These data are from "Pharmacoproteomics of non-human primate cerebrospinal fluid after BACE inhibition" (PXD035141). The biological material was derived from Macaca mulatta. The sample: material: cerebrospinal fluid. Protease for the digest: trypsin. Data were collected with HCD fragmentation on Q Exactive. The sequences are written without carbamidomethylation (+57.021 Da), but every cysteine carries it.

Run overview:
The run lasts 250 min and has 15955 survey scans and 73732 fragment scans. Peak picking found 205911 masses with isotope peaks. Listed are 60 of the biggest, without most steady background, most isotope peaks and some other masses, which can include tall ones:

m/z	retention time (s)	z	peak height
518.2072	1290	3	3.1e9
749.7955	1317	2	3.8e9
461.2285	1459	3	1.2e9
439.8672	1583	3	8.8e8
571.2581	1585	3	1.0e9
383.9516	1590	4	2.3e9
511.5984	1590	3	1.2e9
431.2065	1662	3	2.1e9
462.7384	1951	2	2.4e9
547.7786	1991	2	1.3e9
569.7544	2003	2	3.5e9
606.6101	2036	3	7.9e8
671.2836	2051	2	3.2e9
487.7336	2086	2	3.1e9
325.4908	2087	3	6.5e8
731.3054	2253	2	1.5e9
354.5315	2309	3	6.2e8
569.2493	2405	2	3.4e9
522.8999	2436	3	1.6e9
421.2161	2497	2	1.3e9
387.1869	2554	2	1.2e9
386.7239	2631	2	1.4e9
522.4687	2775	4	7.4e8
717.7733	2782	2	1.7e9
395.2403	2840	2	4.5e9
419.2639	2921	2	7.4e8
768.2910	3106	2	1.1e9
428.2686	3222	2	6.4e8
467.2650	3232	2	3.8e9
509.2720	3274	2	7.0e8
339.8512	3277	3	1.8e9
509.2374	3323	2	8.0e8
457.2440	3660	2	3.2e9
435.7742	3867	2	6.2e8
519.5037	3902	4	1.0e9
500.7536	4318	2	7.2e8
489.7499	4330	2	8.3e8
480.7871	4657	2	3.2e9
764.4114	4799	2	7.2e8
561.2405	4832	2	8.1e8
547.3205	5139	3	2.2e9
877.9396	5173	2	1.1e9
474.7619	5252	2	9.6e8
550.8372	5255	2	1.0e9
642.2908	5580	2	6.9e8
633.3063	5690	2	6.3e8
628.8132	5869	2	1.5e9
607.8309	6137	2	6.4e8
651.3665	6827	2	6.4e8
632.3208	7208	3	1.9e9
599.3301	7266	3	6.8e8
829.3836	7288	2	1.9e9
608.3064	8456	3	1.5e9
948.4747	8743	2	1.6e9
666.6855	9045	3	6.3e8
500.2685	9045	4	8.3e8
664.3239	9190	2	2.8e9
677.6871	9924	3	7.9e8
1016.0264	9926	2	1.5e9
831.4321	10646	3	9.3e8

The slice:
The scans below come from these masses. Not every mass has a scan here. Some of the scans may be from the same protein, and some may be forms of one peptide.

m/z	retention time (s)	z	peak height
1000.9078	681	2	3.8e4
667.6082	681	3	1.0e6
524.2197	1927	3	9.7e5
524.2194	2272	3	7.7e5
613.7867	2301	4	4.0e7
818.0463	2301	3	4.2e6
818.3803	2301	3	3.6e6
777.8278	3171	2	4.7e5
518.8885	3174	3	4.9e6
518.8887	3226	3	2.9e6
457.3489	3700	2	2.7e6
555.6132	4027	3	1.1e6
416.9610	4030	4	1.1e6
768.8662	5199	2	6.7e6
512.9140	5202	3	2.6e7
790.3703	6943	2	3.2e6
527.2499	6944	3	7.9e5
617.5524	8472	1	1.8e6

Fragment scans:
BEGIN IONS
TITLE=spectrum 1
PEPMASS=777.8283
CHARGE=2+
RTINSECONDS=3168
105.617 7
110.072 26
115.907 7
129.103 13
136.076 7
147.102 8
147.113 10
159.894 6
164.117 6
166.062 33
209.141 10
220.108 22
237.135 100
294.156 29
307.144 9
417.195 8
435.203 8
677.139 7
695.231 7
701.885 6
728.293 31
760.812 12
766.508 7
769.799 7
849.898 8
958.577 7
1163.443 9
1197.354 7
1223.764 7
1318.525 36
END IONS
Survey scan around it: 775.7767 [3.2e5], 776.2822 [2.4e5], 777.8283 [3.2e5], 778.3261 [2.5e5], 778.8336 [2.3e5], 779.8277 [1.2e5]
Interpreted peaks:
m/z 110.072: imm(H)
m/z 129.103: y1-H2O
m/z 147.113: y1
m/z 209.141: a2
m/z 237.135: b2
m/z 294.156: b3
m/z 307.144: y2
m/z 417.195: y3-H2O
m/z 435.203: y3
m/z 728.293: y12^2
m/z 1318.525: y11
Best candidate: VHGVDSCMSFQCK
Confidence: 0.99
Also possible: none close

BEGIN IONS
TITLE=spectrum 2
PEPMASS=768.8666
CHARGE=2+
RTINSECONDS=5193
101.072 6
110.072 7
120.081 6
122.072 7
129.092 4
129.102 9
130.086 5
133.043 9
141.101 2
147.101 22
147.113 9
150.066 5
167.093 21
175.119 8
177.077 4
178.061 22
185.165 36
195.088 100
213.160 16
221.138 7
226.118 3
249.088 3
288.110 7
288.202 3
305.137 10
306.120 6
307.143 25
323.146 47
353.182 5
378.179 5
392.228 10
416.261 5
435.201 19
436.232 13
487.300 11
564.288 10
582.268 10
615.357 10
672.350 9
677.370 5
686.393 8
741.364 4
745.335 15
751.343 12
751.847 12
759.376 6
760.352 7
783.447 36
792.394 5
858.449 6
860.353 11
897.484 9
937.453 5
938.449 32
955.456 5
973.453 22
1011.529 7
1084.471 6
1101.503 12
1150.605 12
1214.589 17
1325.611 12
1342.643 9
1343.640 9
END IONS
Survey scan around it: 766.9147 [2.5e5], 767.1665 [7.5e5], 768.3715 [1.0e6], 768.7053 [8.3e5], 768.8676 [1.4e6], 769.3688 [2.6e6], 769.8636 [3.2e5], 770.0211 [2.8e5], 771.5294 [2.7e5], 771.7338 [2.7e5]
Interpreted peaks:
m/z 101.072: imm(Q)
m/z 110.072: imm(H)
m/z 120.081: imm(F)
m/z 129.102: y1-H2O
m/z 130.086: y1-NH3
m/z 133.043: imm(C(cam))
m/z 147.113: y1
m/z 167.093: a2
m/z 177.077: b2-H2O
m/z 195.088: b2
m/z 305.137: b3-H2O
m/z 306.120: b3-NH3
m/z 307.143: y2
m/z 323.146: b3
m/z 378.179: y3
m/z 435.201: y4
m/z 436.232: b4
m/z 564.288: b5
m/z 582.268: y5
m/z 677.370: b6
m/z 745.335: y6
m/z 760.352: precursor-NH3^2
m/z 792.394: b7
m/z 860.353: y7
m/z 937.453: b8-H2O
m/z 938.449: b8-NH3
m/z 955.456: b8
m/z 973.453: y8
m/z 1084.471: y9-NH3
m/z 1101.503: y9
m/z 1214.589: y10
m/z 1325.611: y11-NH3
m/z 1342.643: y11
m/z 1343.640: y11+i
Best candidate: GHQLQLDYFGACK
Confidence: 0.99
Also possible: none close

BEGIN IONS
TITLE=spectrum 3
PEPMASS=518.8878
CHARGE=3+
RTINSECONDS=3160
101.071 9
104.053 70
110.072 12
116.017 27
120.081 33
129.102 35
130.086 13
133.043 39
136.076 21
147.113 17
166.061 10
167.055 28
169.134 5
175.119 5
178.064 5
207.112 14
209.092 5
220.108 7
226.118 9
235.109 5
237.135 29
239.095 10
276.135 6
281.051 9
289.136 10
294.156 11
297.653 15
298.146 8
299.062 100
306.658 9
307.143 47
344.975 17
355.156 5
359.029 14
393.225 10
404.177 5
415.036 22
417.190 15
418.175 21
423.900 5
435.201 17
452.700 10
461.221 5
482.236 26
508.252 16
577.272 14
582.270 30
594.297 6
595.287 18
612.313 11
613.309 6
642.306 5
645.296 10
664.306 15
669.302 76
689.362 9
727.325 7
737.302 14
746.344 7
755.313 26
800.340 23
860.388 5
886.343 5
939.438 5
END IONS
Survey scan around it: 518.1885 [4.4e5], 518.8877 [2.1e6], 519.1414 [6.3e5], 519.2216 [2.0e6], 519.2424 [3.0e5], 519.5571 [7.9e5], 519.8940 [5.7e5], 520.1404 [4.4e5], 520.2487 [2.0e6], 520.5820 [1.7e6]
The same neutral mass as scan 1, in a different charge state and at about the same time. Shared peaks include that scan's b2, b3, y1, y2 and y3.
Interpreted peaks:
m/z 101.071: imm(Q)
m/z 104.053: imm(M)
m/z 110.072: imm(H)
m/z 120.081: imm(F)
m/z 129.102: y1-H2O
m/z 130.086: y1-NH3
m/z 133.043: imm(C(cam))
m/z 147.113: y1
m/z 207.112: internal SF-CO
m/z 235.109: internal SF
m/z 237.135: b2
m/z 276.135: internal FQ
m/z 289.136: b6-H2O^2
m/z 294.156: b3
m/z 298.146: b6^2
m/z 307.143: y2
m/z 393.225: b4
m/z 417.190: y3-H2O
m/z 418.175: y3-NH3
m/z 435.201: y3
m/z 508.252: b5
m/z 577.272: b6-H2O
m/z 582.270: y4
m/z 595.287: b6
m/z 669.302: y5
m/z 737.302: b7-H2O
m/z 755.313: b7
m/z 800.340: y6
Best candidate: VHGVDSCMSFQCK
Confidence: 0.99
Also possible: none close

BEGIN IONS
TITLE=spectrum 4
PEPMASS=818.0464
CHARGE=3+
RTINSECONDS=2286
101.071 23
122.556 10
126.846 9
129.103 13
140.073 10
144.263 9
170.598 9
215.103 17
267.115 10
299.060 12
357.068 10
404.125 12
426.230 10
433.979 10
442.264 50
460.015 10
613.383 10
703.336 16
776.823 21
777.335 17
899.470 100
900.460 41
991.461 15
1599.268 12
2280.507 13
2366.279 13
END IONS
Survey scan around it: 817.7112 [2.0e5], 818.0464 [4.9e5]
Interpreted peaks:
m/z 101.071: imm(Q)
m/z 129.103: y1-H2O
m/z 215.103: b2
m/z 442.264: y4
m/z 703.336: y6
m/z 776.823: b13^2
m/z 899.470: y8
Best candidate: VDQQGKPHCVCQDPVTCPPTK with an M+1 precursor
Confidence: 0.60
Also possible: something else (confidence 0.40)

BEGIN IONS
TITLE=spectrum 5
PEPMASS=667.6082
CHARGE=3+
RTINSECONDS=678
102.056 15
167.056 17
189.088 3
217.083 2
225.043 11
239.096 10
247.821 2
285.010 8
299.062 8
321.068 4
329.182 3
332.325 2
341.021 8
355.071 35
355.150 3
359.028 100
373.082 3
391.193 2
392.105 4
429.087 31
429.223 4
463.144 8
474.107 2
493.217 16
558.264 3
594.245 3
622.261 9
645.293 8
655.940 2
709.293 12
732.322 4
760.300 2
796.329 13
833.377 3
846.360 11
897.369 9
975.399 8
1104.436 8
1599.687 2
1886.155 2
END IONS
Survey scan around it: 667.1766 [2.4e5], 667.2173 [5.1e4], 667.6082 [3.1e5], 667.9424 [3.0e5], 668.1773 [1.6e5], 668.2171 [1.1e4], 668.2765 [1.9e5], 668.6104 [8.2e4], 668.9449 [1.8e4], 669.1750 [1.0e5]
Interpreted peaks:
m/z 102.056: imm(E)
m/z 329.182: b3
m/z 355.150: y6^2
m/z 429.223: y4-CH4SO
m/z 493.217: y4
m/z 558.264: y5-CH4SO
m/z 594.245: b11-H2O^2
m/z 622.261: y5
m/z 645.293: y6-CH4SO
m/z 709.293: y6
m/z 732.322: y7-CH4SO
m/z 796.329: y7
m/z 833.377: y8-CH4SO
m/z 846.360: b8
m/z 897.369: y8
m/z 975.399: b9
m/z 1104.436: b10
Best candidate: KAENSSNDEETSSEGNM[Oxidation]R
Confidence: 0.90
Also possible: none close

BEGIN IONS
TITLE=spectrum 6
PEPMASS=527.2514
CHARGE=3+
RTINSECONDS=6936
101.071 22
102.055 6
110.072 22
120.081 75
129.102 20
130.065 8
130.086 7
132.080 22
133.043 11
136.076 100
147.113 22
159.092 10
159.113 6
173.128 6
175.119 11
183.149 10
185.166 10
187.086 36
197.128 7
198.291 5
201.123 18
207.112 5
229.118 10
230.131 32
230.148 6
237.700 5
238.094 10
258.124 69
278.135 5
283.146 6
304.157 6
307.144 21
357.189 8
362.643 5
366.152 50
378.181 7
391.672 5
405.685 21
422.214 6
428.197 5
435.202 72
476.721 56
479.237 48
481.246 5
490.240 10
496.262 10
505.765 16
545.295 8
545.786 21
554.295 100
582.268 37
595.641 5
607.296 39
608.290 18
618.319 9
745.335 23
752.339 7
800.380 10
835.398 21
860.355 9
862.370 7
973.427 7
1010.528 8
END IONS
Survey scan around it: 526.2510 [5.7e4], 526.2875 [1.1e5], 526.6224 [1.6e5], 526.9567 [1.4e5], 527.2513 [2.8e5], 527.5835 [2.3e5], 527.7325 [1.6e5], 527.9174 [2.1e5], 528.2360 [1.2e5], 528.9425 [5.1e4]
Against scan 2, the neutral mass is about 43.01 Da heavier. Recurring here: scan 2's y1, y2, y3, y4, y5, y6 and y7. Moved by the same mass: that scan's b3 to 366.152, b4 to 479.237, b5 to 607.296, b7 to 835.398.
Interpreted peaks:
m/z 101.071: imm(Q)
m/z 110.072: imm(H)
m/z 120.081: imm(F)
m/z 129.102: y1-H2O
m/z 130.086: y1-NH3
m/z 133.043: imm(C(cam))
m/z 136.076: imm(Y)
m/z 147.113: y1
m/z 201.123: internal LD-CO
m/z 229.118: internal LD
m/z 238.094: b2
m/z 307.144: y2
m/z 366.152: b3
m/z 378.181: y3
m/z 435.202: y4
m/z 479.237: b4
m/z 582.268: y5
m/z 607.296: b5
m/z 745.335: y6
m/z 835.398: b7
m/z 860.355: y7
Best candidate: [Carbamyl]-GHQLQLDYFGACK
Confidence: 0.85
Also possible: something else (confidence 0.15)

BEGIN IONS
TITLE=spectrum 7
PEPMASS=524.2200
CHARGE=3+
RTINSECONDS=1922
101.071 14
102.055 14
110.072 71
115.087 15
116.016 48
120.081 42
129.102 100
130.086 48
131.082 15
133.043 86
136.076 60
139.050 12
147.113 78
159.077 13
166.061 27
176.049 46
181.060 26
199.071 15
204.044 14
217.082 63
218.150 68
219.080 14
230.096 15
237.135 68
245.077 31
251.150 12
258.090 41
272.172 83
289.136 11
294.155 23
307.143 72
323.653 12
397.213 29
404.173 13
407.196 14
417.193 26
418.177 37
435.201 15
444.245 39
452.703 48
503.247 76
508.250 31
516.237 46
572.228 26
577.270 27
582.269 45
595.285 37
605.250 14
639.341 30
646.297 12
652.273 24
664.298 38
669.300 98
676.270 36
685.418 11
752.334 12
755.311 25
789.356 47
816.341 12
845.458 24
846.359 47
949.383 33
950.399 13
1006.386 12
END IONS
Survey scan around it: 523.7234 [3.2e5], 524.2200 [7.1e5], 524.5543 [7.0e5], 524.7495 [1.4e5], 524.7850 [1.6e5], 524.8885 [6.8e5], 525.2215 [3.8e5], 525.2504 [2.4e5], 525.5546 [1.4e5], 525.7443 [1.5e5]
Compared with scan 1, the neutral mass is about 16.00 Da heavier. The peaks in common include that scan's b2, b3, y1, y2 and y3.
Interpreted peaks:
m/z 101.071: imm(Q)
m/z 110.072: imm(H)
m/z 120.081: imm(F)
m/z 129.102: y1-H2O
m/z 130.086: y1-NH3
m/z 133.043: imm(C(cam))
m/z 147.113: y1
m/z 237.135: b2
m/z 289.136: b6-H2O^2
m/z 294.155: b3
m/z 307.143: y2
m/z 417.193: y3-H2O
m/z 418.177: y3-NH3
m/z 435.201: y3
m/z 508.250: b5
m/z 577.270: b6-H2O
m/z 582.269: y4
m/z 595.285: b6
m/z 652.273: y5-NH3
m/z 669.300: y5
m/z 752.334: y6-CH4SO
m/z 755.311: b7
m/z 816.341: y6
Best candidate: VHGVDSCM[Oxidation]SFQCK
Confidence: 0.99
Also possible: none close

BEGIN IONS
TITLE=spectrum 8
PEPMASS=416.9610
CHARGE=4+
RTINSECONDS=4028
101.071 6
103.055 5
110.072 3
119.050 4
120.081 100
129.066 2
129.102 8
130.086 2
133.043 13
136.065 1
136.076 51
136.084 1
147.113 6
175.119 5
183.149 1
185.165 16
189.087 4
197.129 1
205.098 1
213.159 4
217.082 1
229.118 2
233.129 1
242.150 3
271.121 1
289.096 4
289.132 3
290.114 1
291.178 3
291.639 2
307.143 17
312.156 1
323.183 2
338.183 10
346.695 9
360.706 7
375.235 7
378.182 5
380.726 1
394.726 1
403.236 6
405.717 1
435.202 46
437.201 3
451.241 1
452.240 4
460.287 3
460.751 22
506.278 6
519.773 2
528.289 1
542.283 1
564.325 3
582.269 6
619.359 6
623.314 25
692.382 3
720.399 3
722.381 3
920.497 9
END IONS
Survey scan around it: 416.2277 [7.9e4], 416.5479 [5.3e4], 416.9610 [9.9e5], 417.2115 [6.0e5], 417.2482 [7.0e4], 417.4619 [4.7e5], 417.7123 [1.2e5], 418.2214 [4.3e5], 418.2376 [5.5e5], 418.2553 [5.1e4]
Against scan 2, this peptide measures about 128.10 Da heavier. Shared peaks include scan 2's y1, y2, y3, y4 and y5. Shifted by that mass: that scan's b2 to 323.183 (b3 here), b3 to 451.241 (b4 here), b4 to 564.325 (b5 here), b5 to 692.382 (b6 here), b7 to 920.497 (b8 here).
Interpreted peaks:
m/z 101.071: imm(Q)
m/z 110.072: imm(H)
m/z 120.081: imm(F)
m/z 129.066: internal GA
m/z 129.102: y1-H2O
m/z 130.086: y1-NH3
m/z 133.043: imm(C(cam))
m/z 136.076: imm(Y)
m/z 147.113: y1
m/z 205.098: internal FG
m/z 229.118: internal LD
m/z 242.150: internal QL
m/z 289.096: internal GAC
m/z 289.132: y2-H2O
m/z 290.114: y2-NH3
m/z 291.639: y5^2
m/z 307.143: y2
m/z 323.183: b3
m/z 338.183: b6-NH3^2
m/z 346.695: b6^2
m/z 378.182: y3
m/z 394.726: b7-NH3^2
m/z 403.236: b7^2
m/z 435.202: y4
m/z 451.241: b4
m/z 452.240: b8-NH3^2
m/z 460.751: b8^2
m/z 542.283: b9^2
m/z 564.325: b5
m/z 582.269: y5
m/z 692.382: b6
m/z 920.497: b8
Best candidate: KGHQLQLDYFGACK
Confidence: 0.99
Also possible: none close

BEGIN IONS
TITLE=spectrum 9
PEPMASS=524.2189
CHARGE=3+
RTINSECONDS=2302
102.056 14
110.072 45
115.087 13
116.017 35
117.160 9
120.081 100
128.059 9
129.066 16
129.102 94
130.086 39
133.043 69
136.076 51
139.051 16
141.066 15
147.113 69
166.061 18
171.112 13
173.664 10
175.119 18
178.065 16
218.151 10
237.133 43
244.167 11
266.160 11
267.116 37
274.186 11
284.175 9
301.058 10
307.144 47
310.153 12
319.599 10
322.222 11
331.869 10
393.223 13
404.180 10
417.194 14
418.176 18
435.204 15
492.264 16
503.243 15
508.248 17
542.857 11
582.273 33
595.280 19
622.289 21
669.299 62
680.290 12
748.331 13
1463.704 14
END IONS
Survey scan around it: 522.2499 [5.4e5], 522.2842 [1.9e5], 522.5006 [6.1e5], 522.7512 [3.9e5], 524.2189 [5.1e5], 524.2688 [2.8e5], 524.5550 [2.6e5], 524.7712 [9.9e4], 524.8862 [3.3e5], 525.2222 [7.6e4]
Same precursor as scan 7, but 6 min later. The peaks in common include that scan's b2, b5, b6, y1, y2, y3, y4 and y5.
Interpreted peaks:
m/z 110.072: imm(H)
m/z 120.081: imm(F)
m/z 129.102: y1-H2O
m/z 130.086: y1-NH3
m/z 133.043: imm(C(cam))
m/z 147.113: y1
m/z 237.133: b2
m/z 266.160: a3
m/z 307.144: y2
m/z 393.223: b4
m/z 418.176: y3-NH3
m/z 435.204: y3
m/z 508.248: b5
m/z 582.273: y4
m/z 595.280: b6
m/z 669.299: y5
Best candidate: VHGVDSCM[Oxidation]SFQCK
Confidence: 0.99
Also possible: none close

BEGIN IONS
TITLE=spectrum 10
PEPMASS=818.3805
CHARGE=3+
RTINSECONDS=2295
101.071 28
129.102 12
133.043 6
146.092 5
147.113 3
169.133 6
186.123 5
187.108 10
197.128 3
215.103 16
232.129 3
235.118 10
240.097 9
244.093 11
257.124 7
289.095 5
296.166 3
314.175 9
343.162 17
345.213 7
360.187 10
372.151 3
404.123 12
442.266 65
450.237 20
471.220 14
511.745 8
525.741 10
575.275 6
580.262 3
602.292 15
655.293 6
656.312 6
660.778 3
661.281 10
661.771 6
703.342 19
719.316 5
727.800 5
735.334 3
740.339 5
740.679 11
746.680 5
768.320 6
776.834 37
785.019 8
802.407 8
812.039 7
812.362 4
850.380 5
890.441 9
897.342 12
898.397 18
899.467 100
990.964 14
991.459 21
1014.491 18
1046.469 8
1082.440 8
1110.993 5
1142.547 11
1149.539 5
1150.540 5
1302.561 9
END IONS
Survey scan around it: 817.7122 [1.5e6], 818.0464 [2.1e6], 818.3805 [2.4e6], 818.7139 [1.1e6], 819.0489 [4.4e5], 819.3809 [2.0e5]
Interpreted peaks:
m/z 101.071: imm(Q)
m/z 129.102: y1-H2O
m/z 133.043: imm(C(cam))
m/z 147.113: y1
m/z 169.133: internal PV-CO
m/z 186.123: internal GK
m/z 187.108: a2
m/z 197.128: internal PV
m/z 215.103: b2
m/z 235.118: internal PH
m/z 244.093: internal DQ
m/z 257.124: internal QQ
m/z 289.095: internal CQ
m/z 343.162: b3
m/z 345.213: y3
m/z 372.151: internal DQQ
m/z 404.123: internal CQD
m/z 442.266: y4
m/z 450.237: y8^2
m/z 471.220: b4
m/z 525.741: b9^2
m/z 575.275: b10^2
m/z 602.292: y5
m/z 655.293: b11^2
m/z 703.342: y6
m/z 719.316: b12^2
m/z 768.320: b13-NH3^2
m/z 776.834: b13^2
m/z 802.407: y7
m/z 812.039: precursor-NH3^3
m/z 890.441: b8
m/z 898.397: y15^2
m/z 899.467: y8
m/z 990.964: y17^2
m/z 991.459: y17^2+i
m/z 1014.491: y9
m/z 1046.469: y18-NH3^2
m/z 1142.547: y10
m/z 1149.539: b10
m/z 1150.540: b10+i
Best candidate: VDQQGKPHCVCQDPVTCPPTK with an M+2 precursor
Confidence: 0.99
Also possible: none close

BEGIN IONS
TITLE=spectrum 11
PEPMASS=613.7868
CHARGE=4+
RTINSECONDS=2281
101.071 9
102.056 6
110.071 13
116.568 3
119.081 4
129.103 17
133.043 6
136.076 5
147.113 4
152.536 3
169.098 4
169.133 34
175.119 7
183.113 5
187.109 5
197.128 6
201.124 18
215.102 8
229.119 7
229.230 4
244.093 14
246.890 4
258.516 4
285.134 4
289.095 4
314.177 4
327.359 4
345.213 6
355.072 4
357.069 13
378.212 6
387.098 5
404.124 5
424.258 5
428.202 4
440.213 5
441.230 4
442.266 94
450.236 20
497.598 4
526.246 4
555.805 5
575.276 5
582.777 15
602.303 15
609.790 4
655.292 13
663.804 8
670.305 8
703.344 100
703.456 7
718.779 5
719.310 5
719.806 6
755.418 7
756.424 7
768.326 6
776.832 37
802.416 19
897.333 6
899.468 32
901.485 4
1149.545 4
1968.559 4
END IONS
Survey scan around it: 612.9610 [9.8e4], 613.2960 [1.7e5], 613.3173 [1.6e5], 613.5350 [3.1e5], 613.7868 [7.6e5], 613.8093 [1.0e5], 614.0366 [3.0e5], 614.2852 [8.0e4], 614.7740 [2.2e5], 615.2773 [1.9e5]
Interpreted peaks:
m/z 101.071: imm(Q)
m/z 110.071: imm(H)
m/z 129.103: y1-H2O
m/z 133.043: imm(C(cam))
m/z 147.113: y1
m/z 169.133: internal PV-CO
m/z 183.113: internal VT-H2O
m/z 187.109: a2
m/z 197.128: internal PV
m/z 201.124: internal VT
m/z 215.102: b2
m/z 244.093: internal DQ
m/z 289.095: internal CQ
m/z 345.213: y3
m/z 404.124: internal CQD
m/z 424.258: y4-H2O
m/z 440.213: internal QDPV
m/z 441.230: y8-H2O^2
m/z 442.266: y4
m/z 450.236: y8^2
m/z 575.276: b10^2
m/z 602.303: y5
m/z 655.292: b11^2
m/z 703.344: y6
m/z 768.326: b13-NH3^2
m/z 776.832: b13^2
m/z 802.416: y7
m/z 899.468: y8
m/z 1149.545: b10
Best candidate: VDQQGKPHCVCQDPVTCPPTK with an M+1 precursor
Confidence: 0.99
Also possible: none close

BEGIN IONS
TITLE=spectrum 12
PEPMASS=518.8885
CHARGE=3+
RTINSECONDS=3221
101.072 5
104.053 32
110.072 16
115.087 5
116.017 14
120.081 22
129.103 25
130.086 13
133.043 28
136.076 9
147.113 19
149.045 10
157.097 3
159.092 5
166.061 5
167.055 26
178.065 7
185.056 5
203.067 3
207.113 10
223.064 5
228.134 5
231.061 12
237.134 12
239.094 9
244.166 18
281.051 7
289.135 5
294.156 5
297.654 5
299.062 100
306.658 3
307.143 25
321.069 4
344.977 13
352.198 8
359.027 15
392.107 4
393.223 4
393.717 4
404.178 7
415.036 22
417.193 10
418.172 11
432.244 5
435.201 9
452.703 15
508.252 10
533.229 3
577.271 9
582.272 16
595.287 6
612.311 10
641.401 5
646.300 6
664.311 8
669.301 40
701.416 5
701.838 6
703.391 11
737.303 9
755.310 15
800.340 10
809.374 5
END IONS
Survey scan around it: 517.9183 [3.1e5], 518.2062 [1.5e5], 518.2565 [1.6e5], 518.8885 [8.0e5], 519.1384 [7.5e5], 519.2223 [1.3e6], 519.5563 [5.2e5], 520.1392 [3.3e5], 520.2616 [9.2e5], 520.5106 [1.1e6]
Same neutral mass as scan 1, in a different charge state. The peaks in common include that scan's b2, b3, y1, y2 and y3.
Interpreted peaks:
m/z 101.072: imm(Q)
m/z 104.053: imm(M)
m/z 110.072: imm(H)
m/z 120.081: imm(F)
m/z 129.103: y1-H2O
m/z 130.086: y1-NH3
m/z 133.043: imm(C(cam))
m/z 147.113: y1
m/z 237.134: b2
m/z 289.135: b6-H2O^2
m/z 294.156: b3
m/z 307.143: y2
m/z 393.223: b4
m/z 417.193: y3-H2O
m/z 418.172: y3-NH3
m/z 435.201: y3
m/z 508.252: b5
m/z 577.271: b6-H2O
m/z 582.272: y4
m/z 595.287: b6
m/z 669.301: y5
m/z 737.303: b7-H2O
m/z 755.310: b7
m/z 800.340: y6
Best candidate: VHGVDSCMSFQCK
Confidence: 0.99
Also possible: none close

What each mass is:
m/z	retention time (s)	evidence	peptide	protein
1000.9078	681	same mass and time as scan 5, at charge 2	KAENSSNDEETSSEGNM[Oxidation]R	SPARCL1
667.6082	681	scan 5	KAENSSNDEETSSEGNM[Oxidation]R	SPARCL1
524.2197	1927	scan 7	VHGVDSCM[Oxidation]SFQCK	SPARCL1
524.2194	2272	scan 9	VHGVDSCM[Oxidation]SFQCK	SPARCL1
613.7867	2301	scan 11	VDQQGKPHCVCQDPVTCPPTK with an M+1 precursor	SPARCL1
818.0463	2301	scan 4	VDQQGKPHCVCQDPVTCPPTK with an M+1 precursor (uncertain)	SPARCL1, if the peptide is right
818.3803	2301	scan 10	VDQQGKPHCVCQDPVTCPPTK with an M+2 precursor	SPARCL1
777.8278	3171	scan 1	VHGVDSCMSFQCK	SPARCL1
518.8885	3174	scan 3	VHGVDSCMSFQCK	SPARCL1
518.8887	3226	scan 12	VHGVDSCMSFQCK	SPARCL1
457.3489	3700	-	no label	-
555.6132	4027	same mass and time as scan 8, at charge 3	KGHQLQLDYFGACK	SPARCL1
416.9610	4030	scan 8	KGHQLQLDYFGACK	SPARCL1
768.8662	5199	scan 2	GHQLQLDYFGACK	SPARCL1
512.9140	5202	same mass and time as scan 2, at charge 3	GHQLQLDYFGACK	SPARCL1
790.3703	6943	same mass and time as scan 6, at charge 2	[Carbamyl]-GHQLQLDYFGACK	SPARCL1
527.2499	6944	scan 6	[Carbamyl]-GHQLQLDYFGACK	SPARCL1
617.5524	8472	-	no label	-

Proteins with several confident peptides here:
- Scans 1, 2, 3, 5, 6, 7, 8, 9, 10, 11 and 12: 5 peptides of SPARC-like protein 1 (SPARCL1, A0A5F7ZW39). These scans cover residues 411-441, 448-468 and 499-512 of its 666 residues. Scan 4 may belong here too.